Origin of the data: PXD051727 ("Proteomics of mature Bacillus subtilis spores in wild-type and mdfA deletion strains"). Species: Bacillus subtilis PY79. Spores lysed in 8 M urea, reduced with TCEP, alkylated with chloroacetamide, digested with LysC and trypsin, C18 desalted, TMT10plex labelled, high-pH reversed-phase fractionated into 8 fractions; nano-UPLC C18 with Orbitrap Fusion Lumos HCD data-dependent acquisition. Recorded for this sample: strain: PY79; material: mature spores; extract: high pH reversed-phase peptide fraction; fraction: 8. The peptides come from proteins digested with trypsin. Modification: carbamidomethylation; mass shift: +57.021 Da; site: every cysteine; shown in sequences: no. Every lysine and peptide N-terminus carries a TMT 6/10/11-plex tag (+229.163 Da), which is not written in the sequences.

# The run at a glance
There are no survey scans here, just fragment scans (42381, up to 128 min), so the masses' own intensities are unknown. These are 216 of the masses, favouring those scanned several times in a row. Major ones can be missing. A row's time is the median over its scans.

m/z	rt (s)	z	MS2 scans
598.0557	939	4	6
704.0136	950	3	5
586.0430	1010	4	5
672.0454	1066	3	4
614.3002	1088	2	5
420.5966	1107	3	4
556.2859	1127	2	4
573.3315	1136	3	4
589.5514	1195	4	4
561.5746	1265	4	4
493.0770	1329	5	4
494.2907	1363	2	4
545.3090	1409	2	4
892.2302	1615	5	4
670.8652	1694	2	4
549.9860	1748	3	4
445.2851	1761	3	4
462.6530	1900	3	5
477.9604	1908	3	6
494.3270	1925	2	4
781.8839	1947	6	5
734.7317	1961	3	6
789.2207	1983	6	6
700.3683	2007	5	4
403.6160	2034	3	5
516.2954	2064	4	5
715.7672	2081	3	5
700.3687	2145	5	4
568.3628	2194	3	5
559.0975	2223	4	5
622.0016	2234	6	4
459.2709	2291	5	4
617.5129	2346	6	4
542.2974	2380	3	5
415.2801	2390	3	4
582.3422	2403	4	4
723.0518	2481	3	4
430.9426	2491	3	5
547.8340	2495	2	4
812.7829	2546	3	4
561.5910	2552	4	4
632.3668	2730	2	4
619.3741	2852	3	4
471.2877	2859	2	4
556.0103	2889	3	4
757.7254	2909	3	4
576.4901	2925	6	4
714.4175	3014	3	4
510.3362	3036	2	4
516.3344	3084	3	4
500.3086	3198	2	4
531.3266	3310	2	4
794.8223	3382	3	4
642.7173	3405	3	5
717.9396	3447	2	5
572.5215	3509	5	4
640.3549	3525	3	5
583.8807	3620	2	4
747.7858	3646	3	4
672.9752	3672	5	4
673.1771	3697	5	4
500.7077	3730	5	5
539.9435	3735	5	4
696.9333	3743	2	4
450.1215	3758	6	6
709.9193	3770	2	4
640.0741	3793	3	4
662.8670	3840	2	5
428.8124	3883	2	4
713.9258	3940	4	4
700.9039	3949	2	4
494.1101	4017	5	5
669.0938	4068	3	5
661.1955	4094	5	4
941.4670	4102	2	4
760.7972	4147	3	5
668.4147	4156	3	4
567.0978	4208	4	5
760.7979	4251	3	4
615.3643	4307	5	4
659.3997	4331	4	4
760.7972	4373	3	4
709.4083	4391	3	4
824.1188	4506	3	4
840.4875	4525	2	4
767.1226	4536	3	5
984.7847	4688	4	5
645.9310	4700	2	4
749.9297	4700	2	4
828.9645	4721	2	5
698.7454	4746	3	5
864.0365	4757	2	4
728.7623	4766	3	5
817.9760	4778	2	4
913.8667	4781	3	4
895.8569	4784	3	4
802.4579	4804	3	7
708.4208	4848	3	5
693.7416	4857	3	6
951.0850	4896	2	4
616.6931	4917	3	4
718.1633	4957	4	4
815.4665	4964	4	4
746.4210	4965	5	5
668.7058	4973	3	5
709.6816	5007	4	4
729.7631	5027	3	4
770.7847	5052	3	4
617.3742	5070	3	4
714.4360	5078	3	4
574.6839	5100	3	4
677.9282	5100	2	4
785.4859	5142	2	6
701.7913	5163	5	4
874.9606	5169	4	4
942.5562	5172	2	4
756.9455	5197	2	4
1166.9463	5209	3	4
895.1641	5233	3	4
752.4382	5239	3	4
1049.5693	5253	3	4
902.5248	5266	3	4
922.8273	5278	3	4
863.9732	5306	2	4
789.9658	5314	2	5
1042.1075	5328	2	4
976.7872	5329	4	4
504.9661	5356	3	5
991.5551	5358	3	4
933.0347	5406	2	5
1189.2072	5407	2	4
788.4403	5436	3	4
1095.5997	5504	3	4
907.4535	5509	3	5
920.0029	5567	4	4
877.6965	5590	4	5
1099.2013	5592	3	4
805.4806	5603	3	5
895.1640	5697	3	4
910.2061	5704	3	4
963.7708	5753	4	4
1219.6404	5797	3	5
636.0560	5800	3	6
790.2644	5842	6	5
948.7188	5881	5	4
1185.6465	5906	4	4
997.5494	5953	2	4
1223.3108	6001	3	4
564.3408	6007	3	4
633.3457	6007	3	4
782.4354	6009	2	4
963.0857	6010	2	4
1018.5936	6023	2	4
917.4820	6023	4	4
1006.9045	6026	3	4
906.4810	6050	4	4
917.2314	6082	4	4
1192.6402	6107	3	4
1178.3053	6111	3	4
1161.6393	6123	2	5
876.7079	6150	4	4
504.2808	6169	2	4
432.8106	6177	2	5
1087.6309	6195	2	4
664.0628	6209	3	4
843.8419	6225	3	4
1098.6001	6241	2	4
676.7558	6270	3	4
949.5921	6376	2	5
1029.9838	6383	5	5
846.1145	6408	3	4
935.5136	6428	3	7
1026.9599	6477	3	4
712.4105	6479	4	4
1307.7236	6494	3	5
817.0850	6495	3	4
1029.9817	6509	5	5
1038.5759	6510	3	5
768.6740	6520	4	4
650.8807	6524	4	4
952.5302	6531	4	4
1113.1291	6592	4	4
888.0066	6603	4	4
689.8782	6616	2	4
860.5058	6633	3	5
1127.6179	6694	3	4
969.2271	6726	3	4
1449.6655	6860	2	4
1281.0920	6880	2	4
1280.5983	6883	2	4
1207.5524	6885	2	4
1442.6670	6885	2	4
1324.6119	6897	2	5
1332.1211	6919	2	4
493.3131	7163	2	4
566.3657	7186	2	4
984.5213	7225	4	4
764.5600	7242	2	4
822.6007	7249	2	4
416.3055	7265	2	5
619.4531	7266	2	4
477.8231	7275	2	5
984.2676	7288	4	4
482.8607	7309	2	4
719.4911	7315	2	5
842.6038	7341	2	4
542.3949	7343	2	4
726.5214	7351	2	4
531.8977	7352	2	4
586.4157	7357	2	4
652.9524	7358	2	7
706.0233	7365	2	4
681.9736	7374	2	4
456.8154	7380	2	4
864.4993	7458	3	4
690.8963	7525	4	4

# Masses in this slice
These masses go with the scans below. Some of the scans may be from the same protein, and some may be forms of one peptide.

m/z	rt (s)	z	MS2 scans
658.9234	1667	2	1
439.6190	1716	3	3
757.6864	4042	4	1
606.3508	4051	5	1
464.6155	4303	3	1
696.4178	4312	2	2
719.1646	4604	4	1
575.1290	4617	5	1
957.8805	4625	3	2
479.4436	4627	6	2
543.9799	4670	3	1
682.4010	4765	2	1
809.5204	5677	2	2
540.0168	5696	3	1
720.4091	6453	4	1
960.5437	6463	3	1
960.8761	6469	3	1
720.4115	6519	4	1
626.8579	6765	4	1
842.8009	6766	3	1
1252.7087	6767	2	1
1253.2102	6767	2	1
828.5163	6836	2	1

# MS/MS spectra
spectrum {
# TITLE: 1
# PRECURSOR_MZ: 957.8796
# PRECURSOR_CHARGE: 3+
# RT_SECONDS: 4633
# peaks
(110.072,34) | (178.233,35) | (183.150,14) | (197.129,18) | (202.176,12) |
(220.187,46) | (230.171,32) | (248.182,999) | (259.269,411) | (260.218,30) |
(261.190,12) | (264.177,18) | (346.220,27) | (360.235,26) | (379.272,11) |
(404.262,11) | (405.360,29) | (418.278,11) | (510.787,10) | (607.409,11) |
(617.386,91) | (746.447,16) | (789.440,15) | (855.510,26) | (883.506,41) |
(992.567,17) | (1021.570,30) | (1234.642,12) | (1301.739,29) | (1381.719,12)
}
Fragment assignments: 617.386 [y4] | 789.440 [y6 +GD] | 746.447 [b5] | 883.506 [b6 +H] | 510.787 [b7²⁺ +H] | 1301.739 [b10 +PIA] | 855.510 [a6] | 110.072 [immonium H] | 230.171 [intact tag]
First choice: FQLAGHHPIALVGGATGLIGDPSGK
ID confidence: 90%
Source protein: Tyrosine--tRNA ligase 1 (tyrS1, P22326)

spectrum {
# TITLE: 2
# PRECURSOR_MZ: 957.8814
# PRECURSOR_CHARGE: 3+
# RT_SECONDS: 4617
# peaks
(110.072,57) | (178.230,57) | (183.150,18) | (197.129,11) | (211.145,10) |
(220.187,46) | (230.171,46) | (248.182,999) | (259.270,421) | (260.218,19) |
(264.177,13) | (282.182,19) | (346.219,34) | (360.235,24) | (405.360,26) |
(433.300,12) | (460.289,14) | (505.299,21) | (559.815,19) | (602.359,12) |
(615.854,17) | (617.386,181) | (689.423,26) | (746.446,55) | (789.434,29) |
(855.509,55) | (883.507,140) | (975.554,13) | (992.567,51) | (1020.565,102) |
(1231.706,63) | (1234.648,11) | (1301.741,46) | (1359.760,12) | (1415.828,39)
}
Same precursor as scan 1 and at about the same time. Recurring here: that scan's b5, b6, b10, y4 and y6.
Fragment assignments: 433.300 [y2 +GK] | 617.386 [y4 +PS] | 789.434 [y6 +GD] | 505.299 [b2 +FQ] | 689.423 [b4 +LA] | 746.446 [b5 +G] | 883.507 [b6 +H] | 1020.565 [b7 +H] | 615.854 [b9²⁺ +PI] | 1301.741 [b10 +A] | 855.509 [a6] | 992.567 [a7] | 282.182 [int(PIA)] | 110.072 [immonium H] | 230.171 [intact tag]
First choice: FQLAGHHPIALVGGATGLIGDPSGK
ID confidence: 90%
Source protein: Tyrosine--tRNA ligase 1 (tyrS1, P22326)

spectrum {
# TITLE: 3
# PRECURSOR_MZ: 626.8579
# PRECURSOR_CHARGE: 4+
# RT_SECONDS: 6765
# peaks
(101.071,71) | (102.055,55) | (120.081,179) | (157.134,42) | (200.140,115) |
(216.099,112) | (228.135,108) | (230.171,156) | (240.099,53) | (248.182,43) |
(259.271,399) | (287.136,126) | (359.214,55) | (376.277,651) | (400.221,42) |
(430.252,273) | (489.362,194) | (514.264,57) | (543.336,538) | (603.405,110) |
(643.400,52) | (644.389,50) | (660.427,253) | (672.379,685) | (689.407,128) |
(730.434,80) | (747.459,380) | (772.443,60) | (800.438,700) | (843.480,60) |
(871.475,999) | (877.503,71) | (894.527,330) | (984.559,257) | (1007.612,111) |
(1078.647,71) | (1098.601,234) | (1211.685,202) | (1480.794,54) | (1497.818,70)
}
Fragment assignments: 376.277 [y1 +K] | 489.362 [y2 +I] | 603.405 [y3 +N] | 660.427 [y4 +G] | 747.459 [y5 +S] | 894.527 [y6 +F] | 1007.612 [y7 +L] | 1078.647 [y8 +A] | 359.214 [b1 +E] | 430.252 [b2 +A] | 543.336 [b3 +L] | 672.379 [b4 +E] | 800.438 [b5 +Q] | 871.475 [b6 +A] | 984.559 [b7 +I] | 1098.601 [b8 +N] | 1211.685 [b9 +I] | 1497.818 [b12 +SQA] | 643.400 [y4-NH3] | 730.434 [y5-NH3] | 877.503 [y6-NH3] | 1480.794 [b12-NH3] | 644.389 [a4] | 772.443 [a5] | 843.480 [a6] | 200.140 [int(IN-CO)] | 216.099 [int(SQ)] | 228.135 [int(IN)] | 287.136 [int(SQA)] | 400.221 [int(ISQA)] | 101.071 [immonium Q] | 102.055 [immonium E] | 120.081 [immonium F] | 230.171 [intact tag]
First choice: EALEQAINISQALFSGNIK
ID confidence: 99%
Source protein: Tyrosine--tRNA ligase 1 (tyrS1, P22326)

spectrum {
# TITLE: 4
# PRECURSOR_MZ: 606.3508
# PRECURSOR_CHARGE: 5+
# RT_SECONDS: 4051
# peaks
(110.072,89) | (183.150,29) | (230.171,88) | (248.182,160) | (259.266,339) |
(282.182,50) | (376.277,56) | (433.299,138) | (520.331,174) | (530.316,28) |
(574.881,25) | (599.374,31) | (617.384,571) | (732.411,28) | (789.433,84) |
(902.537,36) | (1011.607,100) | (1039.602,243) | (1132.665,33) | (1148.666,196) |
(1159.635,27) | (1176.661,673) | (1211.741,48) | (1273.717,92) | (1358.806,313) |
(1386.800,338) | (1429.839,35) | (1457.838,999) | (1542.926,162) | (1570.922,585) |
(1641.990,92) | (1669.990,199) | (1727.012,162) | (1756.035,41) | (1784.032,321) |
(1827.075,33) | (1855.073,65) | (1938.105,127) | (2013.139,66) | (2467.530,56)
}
Compared with scan 2, this peptide measures about 156.10 Da heavier. Shared peaks include that scan's y2, y4 and y6. Moved by the same mass: that scan's b5 to 902.537 (b6 here), b6 to 1039.602 (b7 here), b7 to 1176.661 (b8 here), b10 to 1457.838 (b11 here).
Fragment assignments: 376.277 [y1 +K] | 433.299 [y2 +G] | 520.331 [y3 +S] | 617.384 [y4 +P] | 732.411 [y5 +D] | 789.433 [y6 +G] | 902.537 [b6] | 1039.602 [b7 +H] | 1176.661 [b8 +H] | 1273.717 [b9 +P] | 1386.800 [b10 +I] | 1457.838 [b11 +A] | 1570.922 [b12 +L] | 1669.990 [b13 +V] | 1727.012 [b14 +G] | 1784.032 [b15 +G] | 1855.073 [b16 +A] | 2013.139 [b18 +TG] | 1148.666 [b21²⁺ +LIG] | 599.374 [y4-H2O] | 1159.635 [b8-NH3] | 1938.105 [b17-H2O] | 1011.607 [a7] | 1358.806 [a10] | 1429.839 [a11] | 1542.926 [a12] | 1641.990 [a13] | 1756.035 [a15] | 1827.075 [a16] | 282.182 [int(PIA)] | 110.072 [immonium H] | 230.171 [intact tag]
First choice: RFQLAGHHPIALVGGATGLIGDPSGK
ID confidence: 99%
Source protein: Tyrosine--tRNA ligase 1 (tyrS1, P22326)

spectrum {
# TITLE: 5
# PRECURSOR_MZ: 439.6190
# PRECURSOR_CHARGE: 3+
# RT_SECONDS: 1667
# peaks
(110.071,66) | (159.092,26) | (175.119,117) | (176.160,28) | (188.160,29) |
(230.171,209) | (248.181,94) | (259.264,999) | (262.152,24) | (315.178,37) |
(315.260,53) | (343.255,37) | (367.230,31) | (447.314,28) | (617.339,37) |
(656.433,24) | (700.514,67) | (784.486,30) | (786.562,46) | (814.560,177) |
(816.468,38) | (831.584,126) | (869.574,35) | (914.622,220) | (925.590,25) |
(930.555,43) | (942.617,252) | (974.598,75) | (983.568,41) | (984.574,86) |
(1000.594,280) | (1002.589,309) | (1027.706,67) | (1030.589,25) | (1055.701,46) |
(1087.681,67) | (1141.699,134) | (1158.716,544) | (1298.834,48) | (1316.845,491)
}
Fragment assignments: 175.119 [y1 +R] | 262.152 [y2 +S] | 617.339 [y5 +NQL] | 974.598 [y6 +K] | 343.255 [b1 +I] | 700.514 [b2 +K] | 814.560 [b3 +N] | 942.617 [b4 +Q] | 1055.701 [b5 +L] | 925.590 [b4-NH3] | 315.260 [a1] | 786.562 [a3] | 914.622 [a4] | 1027.706 [a5] | 1316.845 [parent] | 230.171 [intact tag]
First choice: IKNQLSR
ID confidence: 99%
Source protein: Tyrosine--tRNA ligase 1 (tyrS1, P22326)

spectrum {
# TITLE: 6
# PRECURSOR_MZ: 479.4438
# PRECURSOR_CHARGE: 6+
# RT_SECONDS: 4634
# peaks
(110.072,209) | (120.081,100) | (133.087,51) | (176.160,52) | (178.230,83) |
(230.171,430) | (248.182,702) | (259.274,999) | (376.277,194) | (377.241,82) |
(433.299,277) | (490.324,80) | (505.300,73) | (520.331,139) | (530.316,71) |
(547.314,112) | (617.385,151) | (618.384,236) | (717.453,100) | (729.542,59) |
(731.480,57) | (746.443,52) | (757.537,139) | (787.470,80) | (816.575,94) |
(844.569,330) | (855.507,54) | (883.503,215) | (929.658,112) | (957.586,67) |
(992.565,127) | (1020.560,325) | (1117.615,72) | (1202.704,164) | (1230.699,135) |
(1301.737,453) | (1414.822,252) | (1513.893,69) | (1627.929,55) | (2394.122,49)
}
The same neutral mass as scan 1, in a different charge state and at about the same time. Recurring here: scan 1's b5, b6, b10 and y4.
Fragment assignments: 376.277 [y1 +K] | 433.299 [y2 +G] | 520.331 [y3 +S] | 617.385 [y4 +P] | 377.241 [b1 +F] | 505.300 [b2 +Q] | 618.384 [b3 +L] | 746.443 [b5 +AG] | 883.503 [b6 +H] | 1020.560 [b7 +H] | 1117.615 [b8 +P] | 1230.699 [b9 +I] | 1301.737 [b10 +A] | 1414.822 [b11 +L] | 1513.893 [b12 +V] | 1627.929 [b14 +GG] | 855.507 [a6] | 992.565 [a7] | 1202.704 [a9] | 110.072 [immonium H] | 120.081 [immonium F] | 230.171 [intact tag]
First choice: FQLAGHHPIALVGGATGLIGDPSGK
ID confidence: 99%
Source protein: Tyrosine--tRNA ligase 1 (tyrS1, P22326)

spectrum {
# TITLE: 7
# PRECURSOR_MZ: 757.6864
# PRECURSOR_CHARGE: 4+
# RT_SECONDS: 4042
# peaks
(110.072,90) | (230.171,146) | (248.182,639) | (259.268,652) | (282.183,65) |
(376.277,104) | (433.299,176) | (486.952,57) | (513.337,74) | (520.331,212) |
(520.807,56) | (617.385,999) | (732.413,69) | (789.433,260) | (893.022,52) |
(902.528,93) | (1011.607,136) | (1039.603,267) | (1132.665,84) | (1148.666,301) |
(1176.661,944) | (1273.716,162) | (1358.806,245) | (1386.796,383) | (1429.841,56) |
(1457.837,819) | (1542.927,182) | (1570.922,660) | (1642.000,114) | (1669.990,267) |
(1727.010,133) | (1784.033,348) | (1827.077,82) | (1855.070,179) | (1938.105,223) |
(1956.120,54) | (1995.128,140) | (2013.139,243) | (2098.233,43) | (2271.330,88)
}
The same neutral mass as scan 4, in a different charge state and at about the same time. Shared peaks include that scan's b18, b21²⁺, y1, y2, y3, y4, y5 and y6.
Fragment assignments: 376.277 [y1 +K] | 433.299 [y2 +G] | 520.331 [y3 +S] | 617.385 [y4 +P] | 732.413 [y5 +D] | 789.433 [y6 +G] | 1039.603 [b7] | 1176.661 [b8 +H] | 1273.716 [b9 +P] | 1386.796 [b10 +I] | 1457.837 [b11 +A] | 1570.922 [b12 +L] | 1669.990 [b13 +V] | 1727.010 [b14 +G] | 1784.033 [b15 +G] | 1855.070 [b16 +A] | 1956.120 [b17 +T] | 2013.139 [b18 +G] | 1148.666 [b21²⁺ +LIG] | 1938.105 [b17-H2O] | 1995.128 [b18-H2O] | 1011.607 [a7] | 1358.806 [a10] | 1429.841 [a11] | 1542.927 [a12] | 1642.000 [a13] | 1827.077 [a16] | 282.183 [int(PIA)] | 110.072 [immonium H] | 230.171 [intact tag]
First choice: RFQLAGHHPIALVGGATGLIGDPSGK
ID confidence: 99%
Source protein: Tyrosine--tRNA ligase 1 (tyrS1, P22326)

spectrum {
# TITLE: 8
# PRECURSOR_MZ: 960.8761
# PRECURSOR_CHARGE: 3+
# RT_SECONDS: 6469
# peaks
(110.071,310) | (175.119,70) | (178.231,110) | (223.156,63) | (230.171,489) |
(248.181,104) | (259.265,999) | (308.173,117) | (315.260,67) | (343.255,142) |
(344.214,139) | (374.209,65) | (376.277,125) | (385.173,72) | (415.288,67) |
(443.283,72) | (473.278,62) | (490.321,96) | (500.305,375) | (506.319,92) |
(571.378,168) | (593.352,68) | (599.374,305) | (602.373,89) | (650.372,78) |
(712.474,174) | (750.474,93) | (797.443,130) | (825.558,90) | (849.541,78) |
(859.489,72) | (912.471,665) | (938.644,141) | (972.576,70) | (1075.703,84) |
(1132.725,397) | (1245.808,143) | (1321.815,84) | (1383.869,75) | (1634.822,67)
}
Fragment assignments: 175.119 [y1 +R] | 712.474 [y6] | 825.558 [y7 +L] | 938.644 [y8 +L] | 1075.703 [y9 +H] | 1132.725 [y10 +G] | 1245.808 [y11 +I] | 343.255 [b1 +L] | 506.319 [b2 +Y] | 593.352 [b3 +S] | 650.372 [b4 +G] | 797.443 [b5 +F] | 912.471 [b6 +D] | 315.260 [a1] | 308.173 [int(HIG)] | 385.173 [int(DPTA)] | 110.071 [immonium H] | 230.171 [intact tag]
First choice: LYSGFDPTADSLHIGHLLPILTLR at M+2
ID confidence: 99%
Source protein: Tyrosine--tRNA ligase 1 (tyrS1, P22326)

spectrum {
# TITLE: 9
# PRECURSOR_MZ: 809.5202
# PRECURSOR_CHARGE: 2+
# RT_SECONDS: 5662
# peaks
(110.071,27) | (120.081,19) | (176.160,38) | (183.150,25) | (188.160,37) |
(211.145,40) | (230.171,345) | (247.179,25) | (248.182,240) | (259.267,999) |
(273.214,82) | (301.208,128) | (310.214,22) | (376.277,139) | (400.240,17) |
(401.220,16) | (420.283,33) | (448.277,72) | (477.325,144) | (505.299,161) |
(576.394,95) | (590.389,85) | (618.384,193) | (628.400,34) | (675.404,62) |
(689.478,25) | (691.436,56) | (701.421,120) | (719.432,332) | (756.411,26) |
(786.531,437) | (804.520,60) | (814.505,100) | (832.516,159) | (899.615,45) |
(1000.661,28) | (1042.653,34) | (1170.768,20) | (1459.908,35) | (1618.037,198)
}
Fragment assignments: 376.277 [y1 +K] | 477.325 [y2 +T] | 576.394 [y3 +V] | 689.478 [y4 +L] | 786.531 [y5 +P] | 899.615 [y6 +I] | 1000.661 [y7 +T] | 1170.768 [y9 +GL] | 301.208 [b1 +A] | 448.277 [b2 +F] | 505.299 [b3 +G] | 618.384 [b4 +L] | 719.432 [b5 +T] | 832.516 [b6 +I] | 1042.653 [b8 +PL] | 701.421 [b5-H2O] | 814.505 [b6-H2O] | 273.214 [a1] | 420.283 [a2] | 590.389 [a4] | 691.436 [a5] | 804.520 [a6] | 1618.037 [parent] | 183.150 [int(IP-CO)] | 211.145 [int(IP)] | 310.214 [int(PLV)] | 120.081 [immonium F] | 230.171 [intact tag]
First choice: AFGLTIPLVTK
ID confidence: 99%
Source protein: Tyrosine--tRNA ligase 1 (tyrS1, P22326)

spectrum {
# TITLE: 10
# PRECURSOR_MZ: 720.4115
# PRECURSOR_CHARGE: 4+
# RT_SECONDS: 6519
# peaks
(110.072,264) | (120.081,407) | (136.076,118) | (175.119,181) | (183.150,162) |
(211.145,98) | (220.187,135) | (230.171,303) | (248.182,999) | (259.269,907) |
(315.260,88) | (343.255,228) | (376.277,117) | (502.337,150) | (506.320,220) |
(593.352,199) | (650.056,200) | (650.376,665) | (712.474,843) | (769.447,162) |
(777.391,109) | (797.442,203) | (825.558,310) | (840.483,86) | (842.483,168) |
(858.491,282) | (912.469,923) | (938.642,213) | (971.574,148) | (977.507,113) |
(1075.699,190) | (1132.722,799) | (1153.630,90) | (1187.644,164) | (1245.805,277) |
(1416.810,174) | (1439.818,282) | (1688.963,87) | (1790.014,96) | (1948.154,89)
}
Fragment assignments: 175.119 [y1 +R] | 502.337 [y4 +LTL] | 712.474 [y6 +PI] | 825.558 [y7 +L] | 938.642 [y8 +L] | 1075.699 [y9 +H] | 1132.722 [y10 +G] | 1245.805 [y11 +I] | 343.255 [b1 +L] | 506.320 [b2 +Y] | 593.352 [b3 +S] | 650.376 [b4 +G] | 797.442 [b5 +F] | 912.469 [b6 +D] | 315.260 [a1] | 769.447 [a5] | 1439.818 [parent²⁺] | 183.150 [int(LP-CO)] | 211.145 [int(LP)] | 110.072 [immonium H] | 120.081 [immonium F] | 136.076 [immonium Y] | 230.171 [intact tag]
First choice: LYSGFDPTADSLHIGHLLPILTLR
ID confidence: 90%
Source protein: Tyrosine--tRNA ligase 1 (tyrS1, P22326)

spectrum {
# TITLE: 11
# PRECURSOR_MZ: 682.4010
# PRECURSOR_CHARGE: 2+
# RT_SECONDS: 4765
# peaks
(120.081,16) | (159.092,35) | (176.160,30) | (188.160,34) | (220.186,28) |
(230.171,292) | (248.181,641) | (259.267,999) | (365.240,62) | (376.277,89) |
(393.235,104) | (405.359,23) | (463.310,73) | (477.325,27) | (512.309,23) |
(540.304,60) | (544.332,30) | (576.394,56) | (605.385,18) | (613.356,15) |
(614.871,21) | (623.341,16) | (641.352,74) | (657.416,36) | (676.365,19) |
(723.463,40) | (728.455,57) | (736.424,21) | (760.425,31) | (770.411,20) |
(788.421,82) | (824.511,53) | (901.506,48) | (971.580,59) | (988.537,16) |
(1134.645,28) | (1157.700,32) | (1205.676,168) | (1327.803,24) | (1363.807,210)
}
Fragment assignments: 376.277 [y1 +K] | 463.310 [y2 +S] | 576.394 [y3 +L] | 723.463 [y4 +F] | 824.511 [y5 +T] | 971.580 [y6 +F] | 393.235 [b1 +Y] | 540.304 [b2 +F] | 641.352 [b3 +T] | 788.421 [b4 +F] | 901.506 [b5 +L] | 988.537 [b6 +S] | 623.341 [b3-H2O] | 770.411 [b4-H2O] | 365.240 [a1] | 512.309 [a2] | 613.356 [a3] | 760.425 [a4] | 1363.807 [parent] | 120.081 [immonium F] | 230.171 [intact tag]
First choice: YFTFLSK
ID confidence: 90%
Source protein: Tyrosine--tRNA ligase 1 (tyrS1, P22326)

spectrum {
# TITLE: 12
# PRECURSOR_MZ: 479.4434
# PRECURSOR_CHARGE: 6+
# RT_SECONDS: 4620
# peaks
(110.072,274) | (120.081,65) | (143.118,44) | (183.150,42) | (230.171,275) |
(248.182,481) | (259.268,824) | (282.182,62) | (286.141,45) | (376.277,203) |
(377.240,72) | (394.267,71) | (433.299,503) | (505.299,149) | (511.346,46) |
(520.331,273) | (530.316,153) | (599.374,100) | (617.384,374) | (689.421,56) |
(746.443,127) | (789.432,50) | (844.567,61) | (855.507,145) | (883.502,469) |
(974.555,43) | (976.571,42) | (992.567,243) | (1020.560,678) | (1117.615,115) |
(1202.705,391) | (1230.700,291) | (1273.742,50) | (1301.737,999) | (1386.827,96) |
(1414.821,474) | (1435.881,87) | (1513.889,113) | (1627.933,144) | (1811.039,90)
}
The same neutral mass as scan 1, in a different charge state and at about the same time. Shared peaks include scan 1's b5, b6, b10, y4 and y6.
Fragment assignments: 376.277 [y1 +K] | 433.299 [y2 +G] | 520.331 [y3 +S] | 617.384 [y4 +P] | 789.432 [y6 +GD] | 377.240 [b1 +F] | 505.299 [b2 +Q] | 689.421 [b4 +LA] | 746.443 [b5 +G] | 883.502 [b6 +H] | 1020.560 [b7 +H] | 1117.615 [b8 +P] | 1230.700 [b9 +I] | 1301.737 [b10 +A] | 1414.821 [b11 +L] | 1513.889 [b12 +V] | 1627.933 [b14 +GG] | 599.374 [y4-H2O] | 855.507 [a6] | 992.567 [a7] | 1202.705 [a9] | 1273.742 [a10] | 1386.827 [a11] | 282.182 [int(PIA)] | 286.141 [int(IGD)] | 110.072 [immonium H] | 120.081 [immonium F] | 230.171 [intact tag]
First choice: FQLAGHHPIALVGGATGLIGDPSGK
ID confidence: 99%
Source protein: Tyrosine--tRNA ligase 1 (tyrS1, P22326)

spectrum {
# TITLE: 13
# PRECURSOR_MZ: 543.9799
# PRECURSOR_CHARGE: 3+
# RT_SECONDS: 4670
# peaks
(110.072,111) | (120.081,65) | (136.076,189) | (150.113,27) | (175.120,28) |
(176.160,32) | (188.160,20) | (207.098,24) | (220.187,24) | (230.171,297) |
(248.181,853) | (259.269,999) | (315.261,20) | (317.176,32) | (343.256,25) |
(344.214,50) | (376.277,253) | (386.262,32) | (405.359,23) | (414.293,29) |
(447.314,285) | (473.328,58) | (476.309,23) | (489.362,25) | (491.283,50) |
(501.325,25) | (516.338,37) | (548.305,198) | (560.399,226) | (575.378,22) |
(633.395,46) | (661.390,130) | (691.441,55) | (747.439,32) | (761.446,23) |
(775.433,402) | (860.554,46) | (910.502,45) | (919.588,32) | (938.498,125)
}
Fragment assignments: 376.277 [y1 +K] | 447.314 [y2 +A] | 560.399 [y3 +L] | 691.441 [y4 +M] | 344.214 [b1 +N] | 491.283 [b2 +F] | 548.305 [b3 +G] | 661.390 [b4 +I] | 775.433 [b5 +N] | 938.498 [b6 +Y] | 633.395 [a4] | 747.439 [a5] | 910.502 [a6] | 120.081 [immonium F] | 136.076 [immonium Y] | 230.171 [intact tag]
First choice: NFGINYMLAK at M+1
ID confidence: 99%
Source protein: Tyrosine--tRNA ligase 1 (tyrS1, P22326)

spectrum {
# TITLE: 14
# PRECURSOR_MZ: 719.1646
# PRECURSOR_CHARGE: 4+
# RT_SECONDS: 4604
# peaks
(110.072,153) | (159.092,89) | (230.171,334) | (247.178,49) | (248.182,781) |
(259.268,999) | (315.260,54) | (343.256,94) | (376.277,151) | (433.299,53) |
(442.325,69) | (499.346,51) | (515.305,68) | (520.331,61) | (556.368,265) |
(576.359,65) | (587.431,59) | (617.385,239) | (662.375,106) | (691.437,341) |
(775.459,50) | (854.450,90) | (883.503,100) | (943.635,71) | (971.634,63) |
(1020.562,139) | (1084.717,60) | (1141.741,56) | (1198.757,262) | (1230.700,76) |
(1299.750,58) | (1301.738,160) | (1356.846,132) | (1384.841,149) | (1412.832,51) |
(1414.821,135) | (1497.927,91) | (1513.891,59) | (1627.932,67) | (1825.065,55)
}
Fragment assignments: 376.277 [y1 +K] | 433.299 [y2 +G] | 520.331 [y3 +S] | 617.385 [y4 +P] | 883.503 [b6] | 1020.562 [b7 +H] | 1230.700 [b9 +PI] | 1301.738 [b10 +A] | 1414.821 [b11 +L] | 1513.891 [b12 +V] | 1627.932 [b14 +GG] | 110.072 [immonium H] | 230.171 [intact tag]
First choice: FQLAGHHPIALVGGATGLIGDPSGK at M+2
ID confidence: 90%
Source protein: Tyrosine--tRNA ligase 1 (tyrS1, P22326)

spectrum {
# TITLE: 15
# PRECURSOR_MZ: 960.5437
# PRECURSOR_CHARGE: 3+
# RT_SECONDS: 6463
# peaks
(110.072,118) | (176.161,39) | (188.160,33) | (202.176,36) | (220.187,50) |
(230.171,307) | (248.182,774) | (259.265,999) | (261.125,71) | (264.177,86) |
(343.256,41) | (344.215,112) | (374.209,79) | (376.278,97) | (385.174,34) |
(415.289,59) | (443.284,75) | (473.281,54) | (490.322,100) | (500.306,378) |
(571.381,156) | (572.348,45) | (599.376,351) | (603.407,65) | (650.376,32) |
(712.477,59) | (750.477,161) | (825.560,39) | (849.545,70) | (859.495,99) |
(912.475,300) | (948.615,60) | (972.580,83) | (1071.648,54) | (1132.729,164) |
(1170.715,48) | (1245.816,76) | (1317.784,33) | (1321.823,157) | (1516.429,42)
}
Fragment assignments: 712.477 [y6] | 825.560 [y7 +L] | 1132.729 [y10 +GHL] | 1245.816 [y11 +I] | 343.256 [b1 +L] | 650.376 [b4 +YSG] | 912.475 [b6 +FD] | 110.072 [immonium H] | 230.171 [intact tag]
First choice: LYSGFDPTADSLHIGHLLPILTLR at M+1
ID confidence: 90%
Source protein: Tyrosine--tRNA ligase 1 (tyrS1, P22326)

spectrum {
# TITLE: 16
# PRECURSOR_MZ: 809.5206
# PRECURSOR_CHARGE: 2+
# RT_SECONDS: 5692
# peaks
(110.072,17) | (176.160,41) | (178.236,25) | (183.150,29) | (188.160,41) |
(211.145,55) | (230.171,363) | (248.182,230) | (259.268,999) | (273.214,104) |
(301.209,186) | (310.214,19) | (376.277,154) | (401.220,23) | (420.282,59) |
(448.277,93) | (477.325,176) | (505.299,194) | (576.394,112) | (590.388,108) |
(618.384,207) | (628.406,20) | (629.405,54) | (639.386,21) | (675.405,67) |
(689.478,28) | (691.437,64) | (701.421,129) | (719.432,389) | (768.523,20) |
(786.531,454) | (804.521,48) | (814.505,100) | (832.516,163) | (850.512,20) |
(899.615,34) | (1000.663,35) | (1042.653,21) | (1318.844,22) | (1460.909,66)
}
The same precursor as scan 9. The peaks in common include scan 9's b8, y1, y2, y3, y4, y5, y6 and y7.
Fragment assignments: 376.277 [y1 +K] | 477.325 [y2 +T] | 576.394 [y3 +V] | 689.478 [y4 +L] | 786.531 [y5 +P] | 899.615 [y6 +I] | 1000.663 [y7 +T] | 301.209 [b1 +A] | 448.277 [b2 +F] | 505.299 [b3 +G] | 618.384 [b4 +L] | 719.432 [b5 +T] | 832.516 [b6 +I] | 1042.653 [b8 +PL] | 768.523 [y5-H2O] | 701.421 [b5-H2O] | 814.505 [b6-H2O] | 273.214 [a1] | 420.282 [a2] | 590.388 [a4] | 691.437 [a5] | 804.521 [a6] | 183.150 [int(IP-CO)] | 211.145 [int(IP)] | 310.214 [int(PLV)] | 230.171 [intact tag]
First choice: AFGLTIPLVTK
ID confidence: 99%
Source protein: Tyrosine--tRNA ligase 1 (tyrS1, P22326)

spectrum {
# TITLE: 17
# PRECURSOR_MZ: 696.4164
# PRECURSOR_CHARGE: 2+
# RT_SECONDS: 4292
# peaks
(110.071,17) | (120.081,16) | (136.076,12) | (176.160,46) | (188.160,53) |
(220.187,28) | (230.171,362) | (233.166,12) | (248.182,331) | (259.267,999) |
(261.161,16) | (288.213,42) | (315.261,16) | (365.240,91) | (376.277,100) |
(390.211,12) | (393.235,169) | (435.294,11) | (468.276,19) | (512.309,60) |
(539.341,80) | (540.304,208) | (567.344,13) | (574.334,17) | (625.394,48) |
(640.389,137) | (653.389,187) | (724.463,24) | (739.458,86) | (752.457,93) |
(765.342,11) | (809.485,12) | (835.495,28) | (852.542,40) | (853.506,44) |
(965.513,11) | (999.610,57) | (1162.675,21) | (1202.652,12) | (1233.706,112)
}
Fragment assignments: 376.277 [y1 +K] | 539.341 [y2 +Y] | 640.389 [y3 +T] | 739.458 [y4 +V] | 852.542 [y5 +L] | 999.610 [y6 +F] | 393.235 [b1 +Y] | 540.304 [b2 +F] | 653.389 [b3 +L] | 752.457 [b4 +V] | 853.506 [b5 +T] | 835.495 [b5-H2O] | 365.240 [a1] | 512.309 [a2] | 625.394 [a3] | 724.463 [a4] | 120.081 [immonium F] | 136.076 [immonium Y] | 230.171 [intact tag]
First choice: YFLVTYK
ID confidence: 90%
Source protein: Tyrosine--tRNA ligase 1 (tyrS1, P22326)

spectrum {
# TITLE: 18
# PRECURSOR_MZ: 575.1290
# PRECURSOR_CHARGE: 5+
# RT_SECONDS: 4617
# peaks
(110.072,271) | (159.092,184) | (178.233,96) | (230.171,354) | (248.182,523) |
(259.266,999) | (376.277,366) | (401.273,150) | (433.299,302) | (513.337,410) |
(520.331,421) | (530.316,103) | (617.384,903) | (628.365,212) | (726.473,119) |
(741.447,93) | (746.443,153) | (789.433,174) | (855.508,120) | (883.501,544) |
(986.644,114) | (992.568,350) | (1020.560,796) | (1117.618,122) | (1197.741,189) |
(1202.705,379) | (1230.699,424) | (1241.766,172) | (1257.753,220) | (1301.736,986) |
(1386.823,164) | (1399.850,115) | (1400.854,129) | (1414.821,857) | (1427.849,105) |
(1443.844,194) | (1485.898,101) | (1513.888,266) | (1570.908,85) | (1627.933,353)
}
The same neutral mass as scan 12, at another charge and at about the same time. The peaks in common include that scan's b11, b12, b14, y1, y2, y3, y4 and y6.
Fragment assignments: 376.277 [y1 +K] | 433.299 [y2 +G] | 520.331 [y3 +S] | 617.384 [y4 +P] | 789.433 [y6 +GD] | 746.443 [b5] | 883.501 [b6 +H] | 1020.560 [b7 +H] | 1117.618 [b8 +P] | 1230.699 [b9 +I] | 1301.736 [b10 +A] | 1414.821 [b11 +L] | 1513.888 [b12 +V] | 1570.908 [b13 +G] | 1627.933 [b14 +G] | 855.508 [a6] | 992.568 [a7] | 1202.705 [a9] | 1386.823 [a11] | 1485.898 [a12] | 110.072 [immonium H] | 230.171 [intact tag]
First choice: FQLAGHHPIALVGGATGLIGDPSGK
ID confidence: 99%
Source protein: Tyrosine--tRNA ligase 1 (tyrS1, P22326)

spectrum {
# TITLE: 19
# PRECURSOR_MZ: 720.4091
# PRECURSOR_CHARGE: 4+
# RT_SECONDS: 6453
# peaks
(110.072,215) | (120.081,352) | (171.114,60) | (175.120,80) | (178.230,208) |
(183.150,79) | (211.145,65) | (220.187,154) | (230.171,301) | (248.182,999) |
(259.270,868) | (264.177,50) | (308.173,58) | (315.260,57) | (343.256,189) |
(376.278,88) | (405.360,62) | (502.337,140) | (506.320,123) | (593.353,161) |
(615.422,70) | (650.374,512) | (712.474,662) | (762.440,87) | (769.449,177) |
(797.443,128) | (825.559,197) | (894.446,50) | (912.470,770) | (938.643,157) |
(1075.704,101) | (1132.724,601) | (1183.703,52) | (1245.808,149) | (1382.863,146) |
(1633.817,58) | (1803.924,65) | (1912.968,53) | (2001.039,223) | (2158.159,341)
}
Same precursor as scan 10. Shared peaks include scan 10's y1, y4, y6, y7, y8, y9, y10 and y11.
Fragment assignments: 175.120 [y1 +R] | 502.337 [y4 +LTL] | 615.422 [y5 +I] | 712.474 [y6 +P] | 825.559 [y7 +L] | 938.643 [y8 +L] | 1075.704 [y9 +H] | 1132.724 [y10 +G] | 1245.808 [y11 +I] | 1382.863 [y12 +H] | 343.256 [b1 +L] | 506.320 [b2 +Y] | 593.353 [b3 +S] | 650.374 [b4 +G] | 797.443 [b5 +F] | 912.470 [b6 +D] | 1633.817 [b13] | 1803.924 [b15 +IG] | 315.260 [a1] | 769.449 [a5] | 171.114 [int(IG)] | 183.150 [int(LP-CO)] | 211.145 [int(LP)] | 308.173 [int(HIG)] | 110.072 [immonium H] | 120.081 [immonium F] | 230.171 [intact tag]
First choice: LYSGFDPTADSLHIGHLLPILTLR
ID confidence: 99%
Source protein: Tyrosine--tRNA ligase 1 (tyrS1, P22326)

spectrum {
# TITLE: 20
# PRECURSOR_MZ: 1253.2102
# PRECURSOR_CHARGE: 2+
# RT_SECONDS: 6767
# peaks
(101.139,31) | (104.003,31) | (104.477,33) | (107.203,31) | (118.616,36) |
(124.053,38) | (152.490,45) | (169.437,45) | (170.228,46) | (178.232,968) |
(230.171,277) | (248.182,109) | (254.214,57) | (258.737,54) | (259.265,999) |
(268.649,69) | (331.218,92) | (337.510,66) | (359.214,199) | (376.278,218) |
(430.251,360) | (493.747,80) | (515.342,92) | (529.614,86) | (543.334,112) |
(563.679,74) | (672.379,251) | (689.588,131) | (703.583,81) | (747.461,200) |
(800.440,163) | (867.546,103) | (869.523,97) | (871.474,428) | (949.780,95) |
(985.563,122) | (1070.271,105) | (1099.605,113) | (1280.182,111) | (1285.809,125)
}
Fragment assignments: 376.278 [y1 +K] | 747.461 [y5] | 359.214 [b1 +E] | 430.251 [b2 +A] | 543.334 [b3 +L] | 672.379 [b4 +E] | 800.440 [b5 +Q] | 871.474 [b6 +A] | 331.218 [a1] | 515.342 [a3] | 230.171 [intact tag]
First choice: EALEQAINISQALFSGNIK at M+1
ID confidence: 75%
Alternative assignments: EALEQAIN[Deamidated]ISQALFSGNIK, probability 10%
Either deamidation, or the instrument picked a heavier isotope.
Source protein: Tyrosine--tRNA ligase 1 (tyrS1, P22326)

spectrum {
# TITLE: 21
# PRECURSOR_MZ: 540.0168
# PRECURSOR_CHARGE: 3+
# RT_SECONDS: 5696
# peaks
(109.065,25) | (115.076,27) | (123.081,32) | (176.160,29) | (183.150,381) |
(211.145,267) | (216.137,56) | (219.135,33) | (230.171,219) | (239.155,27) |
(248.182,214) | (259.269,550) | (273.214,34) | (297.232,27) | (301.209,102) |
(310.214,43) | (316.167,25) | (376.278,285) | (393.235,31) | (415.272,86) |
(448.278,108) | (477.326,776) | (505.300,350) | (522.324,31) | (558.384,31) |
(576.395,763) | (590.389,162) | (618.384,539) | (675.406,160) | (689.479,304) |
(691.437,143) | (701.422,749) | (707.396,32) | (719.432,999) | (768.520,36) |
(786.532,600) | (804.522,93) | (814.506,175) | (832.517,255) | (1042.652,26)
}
The same neutral mass as scan 16, at another charge and at about the same time. The peaks in common include that scan's b5, b6, b8, y1, y2, y3, y4 and y5.
Fragment assignments: 376.278 [y1 +K] | 477.326 [y2 +T] | 576.395 [y3 +V] | 689.479 [y4 +L] | 786.532 [y5 +P] | 301.209 [b1 +A] | 448.278 [b2 +F] | 505.300 [b3 +G] | 618.384 [b4 +L] | 719.432 [b5 +T] | 832.517 [b6 +I] | 1042.652 [b8 +PL] | 558.384 [y3-H2O] | 768.520 [y5-H2O] | 701.422 [b5-H2O] | 814.506 [b6-H2O] | 273.214 [a1] | 590.389 [a4] | 691.437 [a5] | 804.522 [a6] | 183.150 [int(IP-CO)] | 211.145 [int(IP)] | 310.214 [int(PLV)] | 230.171 [intact tag]
First choice: AFGLTIPLVTK
ID confidence: 99%
Source protein: Tyrosine--tRNA ligase 1 (tyrS1, P22326)

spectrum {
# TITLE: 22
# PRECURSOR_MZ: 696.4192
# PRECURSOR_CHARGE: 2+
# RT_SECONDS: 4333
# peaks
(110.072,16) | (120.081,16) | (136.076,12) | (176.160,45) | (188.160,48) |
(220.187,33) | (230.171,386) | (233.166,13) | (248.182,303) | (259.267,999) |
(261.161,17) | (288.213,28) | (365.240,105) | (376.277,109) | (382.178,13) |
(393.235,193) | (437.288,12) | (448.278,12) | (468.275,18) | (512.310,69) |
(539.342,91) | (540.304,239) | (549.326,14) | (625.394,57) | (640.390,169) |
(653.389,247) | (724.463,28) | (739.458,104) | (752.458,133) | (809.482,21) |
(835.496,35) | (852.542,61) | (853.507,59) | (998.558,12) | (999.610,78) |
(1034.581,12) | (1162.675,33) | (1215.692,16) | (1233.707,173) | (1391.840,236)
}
The same precursor as scan 17. Recurring here: scan 17's b4, b5, y1, y2, y3, y4, y5 and y6.
Fragment assignments: 376.277 [y1 +K] | 539.342 [y2 +Y] | 640.390 [y3 +T] | 739.458 [y4 +V] | 852.542 [y5 +L] | 999.610 [y6 +F] | 393.235 [b1 +Y] | 540.304 [b2 +F] | 653.389 [b3 +L] | 752.458 [b4 +V] | 853.507 [b5 +T] | 835.496 [b5-H2O] | 998.558 [b6-H2O] | 365.240 [a1] | 512.310 [a2] | 625.394 [a3] | 724.463 [a4] | 1391.840 [parent] | 233.166 [int(FL-CO)] | 261.161 [int(FL)] | 120.081 [immonium F] | 136.076 [immonium Y] | 230.171 [intact tag]
First choice: YFLVTYK
ID confidence: 99%
Source protein: Tyrosine--tRNA ligase 1 (tyrS1, P22326)

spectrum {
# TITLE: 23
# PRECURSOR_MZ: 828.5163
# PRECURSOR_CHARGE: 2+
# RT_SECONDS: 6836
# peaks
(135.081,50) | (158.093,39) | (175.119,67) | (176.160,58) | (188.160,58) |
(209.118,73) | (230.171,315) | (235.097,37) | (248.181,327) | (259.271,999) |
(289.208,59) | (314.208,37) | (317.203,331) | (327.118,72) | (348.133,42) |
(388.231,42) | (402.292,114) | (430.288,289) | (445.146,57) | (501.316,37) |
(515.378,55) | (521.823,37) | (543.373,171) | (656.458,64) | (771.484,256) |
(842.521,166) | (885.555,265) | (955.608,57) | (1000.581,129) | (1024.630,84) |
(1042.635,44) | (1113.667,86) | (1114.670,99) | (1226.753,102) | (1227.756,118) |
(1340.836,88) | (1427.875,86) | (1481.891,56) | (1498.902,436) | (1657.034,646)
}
Fragment assignments: 175.119 [y1 +R] | 388.231 [y4 +VGG] | 501.316 [y5 +L] | 885.555 [y9] | 1000.581 [y10 +D] | 1113.667 [y11 +I] | 1226.753 [y12 +I] | 317.203 [b1 +S] | 430.288 [b2 +I] | 543.373 [b3 +I] | 656.458 [b4 +I] | 771.484 [b5 +D] | 842.521 [b6 +A] | 955.608 [b7 +I] | 1042.635 [b8 +S] | 158.093 [y1-NH3] | 1024.630 [b8-H2O] | 289.208 [a1] | 402.292 [a2] | 515.378 [a3] | 314.208 [int(ISL)] | 230.171 [intact tag] | 1114.670 [y11 M+1] | 1227.756 [y12 M+1]
First choice: SIIIDAISLLVGGR
ID confidence: 99%
Source protein: DNA repair protein RecN (recN, P17894)

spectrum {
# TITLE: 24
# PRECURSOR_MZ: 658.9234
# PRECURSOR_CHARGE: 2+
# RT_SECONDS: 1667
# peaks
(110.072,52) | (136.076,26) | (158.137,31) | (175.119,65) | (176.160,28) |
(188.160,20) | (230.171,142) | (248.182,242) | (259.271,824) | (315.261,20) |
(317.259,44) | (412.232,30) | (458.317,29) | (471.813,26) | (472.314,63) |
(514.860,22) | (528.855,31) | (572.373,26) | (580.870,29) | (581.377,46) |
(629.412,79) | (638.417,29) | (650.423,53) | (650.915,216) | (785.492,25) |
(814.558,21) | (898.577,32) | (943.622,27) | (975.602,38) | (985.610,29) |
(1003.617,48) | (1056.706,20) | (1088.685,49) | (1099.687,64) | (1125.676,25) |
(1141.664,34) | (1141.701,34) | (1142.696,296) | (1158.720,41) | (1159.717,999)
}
Fragment assignments: 175.119 [y1 +R] | 814.558 [b3 +IKN] | 471.813 [b4²⁺ +Q] | 315.261 [a1] | 650.423 [parent-NH3²⁺] | 230.171 [intact tag]
First choice: IKNQLSR
ID confidence: 90%
Source protein: Tyrosine--tRNA ligase 1 (tyrS1, P22326)

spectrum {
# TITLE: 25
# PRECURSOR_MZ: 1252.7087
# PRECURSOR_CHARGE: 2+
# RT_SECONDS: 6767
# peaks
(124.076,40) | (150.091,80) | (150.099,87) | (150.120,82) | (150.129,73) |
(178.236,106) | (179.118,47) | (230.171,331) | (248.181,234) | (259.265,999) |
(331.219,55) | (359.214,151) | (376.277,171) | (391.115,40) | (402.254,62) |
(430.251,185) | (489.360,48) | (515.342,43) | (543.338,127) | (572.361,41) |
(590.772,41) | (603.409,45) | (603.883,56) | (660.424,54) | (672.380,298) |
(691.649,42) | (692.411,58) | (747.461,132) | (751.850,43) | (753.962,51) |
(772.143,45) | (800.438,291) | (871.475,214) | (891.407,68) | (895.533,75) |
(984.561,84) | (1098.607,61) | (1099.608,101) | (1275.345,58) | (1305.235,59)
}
The same neutral mass as scan 3, at another charge and at about the same time. Recurring here: that scan's b6, b7, b8, y1, y2, y3, y4 and y5.
Fragment assignments: 376.277 [y1 +K] | 489.360 [y2 +I] | 603.409 [y3 +N] | 660.424 [y4 +G] | 747.461 [y5 +S] | 359.214 [b1 +E] | 430.251 [b2 +A] | 543.338 [b3 +L] | 672.380 [b4 +E] | 800.438 [b5 +Q] | 871.475 [b6 +A] | 984.561 [b7 +I] | 1098.607 [b8 +N] | 331.219 [a1] | 402.254 [a2] | 515.342 [a3] | 230.171 [intact tag]
First choice: EALEQAINISQALFSGNIK
ID confidence: 99%
Source protein: Tyrosine--tRNA ligase 1 (tyrS1, P22326)

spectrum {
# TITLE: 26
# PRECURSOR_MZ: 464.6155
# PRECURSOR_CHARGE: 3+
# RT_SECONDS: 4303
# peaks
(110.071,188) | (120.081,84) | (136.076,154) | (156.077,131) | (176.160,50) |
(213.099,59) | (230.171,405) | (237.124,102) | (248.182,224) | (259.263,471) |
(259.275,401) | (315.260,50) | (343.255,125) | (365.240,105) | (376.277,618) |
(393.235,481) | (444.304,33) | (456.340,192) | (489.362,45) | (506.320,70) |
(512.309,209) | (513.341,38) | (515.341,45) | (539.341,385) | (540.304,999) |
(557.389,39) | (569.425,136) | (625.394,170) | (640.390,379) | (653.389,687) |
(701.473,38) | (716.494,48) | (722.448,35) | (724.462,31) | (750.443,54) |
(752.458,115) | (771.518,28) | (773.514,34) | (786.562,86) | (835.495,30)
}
Same neutral mass as scan 22, in a different charge state. Shared peaks include scan 22's b1, b2, b3, b4, y1, y2 and y3.
Fragment assignments: 376.277 [y1 +K] | 539.341 [y2 +Y] | 640.390 [y3 +T] | 393.235 [b1 +Y] | 540.304 [b2 +F] | 653.389 [b3 +L] | 752.458 [b4 +V] | 835.495 [b5-H2O] | 365.240 [a1] | 512.309 [a2] | 625.394 [a3] | 724.462 [a4] | 120.081 [immonium F] | 136.076 [immonium Y] | 230.171 [intact tag]
First choice: YFLVTYK
ID confidence: 99%
Source protein: Tyrosine--tRNA ligase 1 (tyrS1, P22326)

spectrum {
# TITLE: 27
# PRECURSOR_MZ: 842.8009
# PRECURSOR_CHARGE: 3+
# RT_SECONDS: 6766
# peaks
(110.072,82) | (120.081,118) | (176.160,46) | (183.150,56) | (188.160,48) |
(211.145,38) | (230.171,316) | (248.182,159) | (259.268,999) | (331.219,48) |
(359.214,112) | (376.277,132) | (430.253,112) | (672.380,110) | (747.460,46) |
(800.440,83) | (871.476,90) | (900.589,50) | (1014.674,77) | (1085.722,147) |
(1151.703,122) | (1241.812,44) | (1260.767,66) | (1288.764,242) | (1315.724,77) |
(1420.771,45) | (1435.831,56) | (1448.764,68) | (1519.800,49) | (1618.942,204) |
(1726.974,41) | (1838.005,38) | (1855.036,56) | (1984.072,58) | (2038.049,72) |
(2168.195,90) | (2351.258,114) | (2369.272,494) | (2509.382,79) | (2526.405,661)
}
Fragment assignments: no assignments
First choice: no confident match

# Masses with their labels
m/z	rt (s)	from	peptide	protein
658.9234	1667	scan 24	IKNQLSR	tyrS1
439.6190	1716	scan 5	IKNQLSR	tyrS1
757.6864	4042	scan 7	RFQLAGHHPIALVGGATGLIGDPSGK	tyrS1
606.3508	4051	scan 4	RFQLAGHHPIALVGGATGLIGDPSGK	tyrS1
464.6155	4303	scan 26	YFLVTYK	tyrS1
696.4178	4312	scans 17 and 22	YFLVTYK	tyrS1
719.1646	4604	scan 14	FQLAGHHPIALVGGATGLIGDPSGK at M+2	tyrS1
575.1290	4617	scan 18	FQLAGHHPIALVGGATGLIGDPSGK	tyrS1
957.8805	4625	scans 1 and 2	FQLAGHHPIALVGGATGLIGDPSGK	tyrS1
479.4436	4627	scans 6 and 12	FQLAGHHPIALVGGATGLIGDPSGK	tyrS1
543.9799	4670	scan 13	NFGINYMLAK at M+1	tyrS1
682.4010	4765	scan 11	YFTFLSK	tyrS1
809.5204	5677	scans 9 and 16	AFGLTIPLVTK	tyrS1
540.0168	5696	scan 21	AFGLTIPLVTK	tyrS1
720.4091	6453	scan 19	LYSGFDPTADSLHIGHLLPILTLR	tyrS1
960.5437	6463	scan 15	LYSGFDPTADSLHIGHLLPILTLR at M+1	tyrS1
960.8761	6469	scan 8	LYSGFDPTADSLHIGHLLPILTLR at M+2	tyrS1
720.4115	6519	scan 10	LYSGFDPTADSLHIGHLLPILTLR	tyrS1
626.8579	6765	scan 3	EALEQAINISQALFSGNIK	tyrS1
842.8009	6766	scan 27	unknown	-
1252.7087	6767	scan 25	EALEQAINISQALFSGNIK	tyrS1
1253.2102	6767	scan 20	EALEQAINISQALFSGNIK at M+1 (uncertain)	tyrS1
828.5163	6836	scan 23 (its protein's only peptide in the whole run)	SIIIDAISLLVGGR	recN (rests on one peptide)

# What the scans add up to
- Scans 1, 2, 3, 4, 5, 6, 7, 8, 9, 10, 11, 12, 13, 14, 15, 16, 17, 18, 19, 20, 21, 22, 24, 25 and 26: 9 peptides of Tyrosine--tRNA ligase 1 (tyrS1, P22326). These scans cover residues 34-83, 102-108, 143-152, 217-227, 271-277, 312-330 and 416-422 of its 422 residues.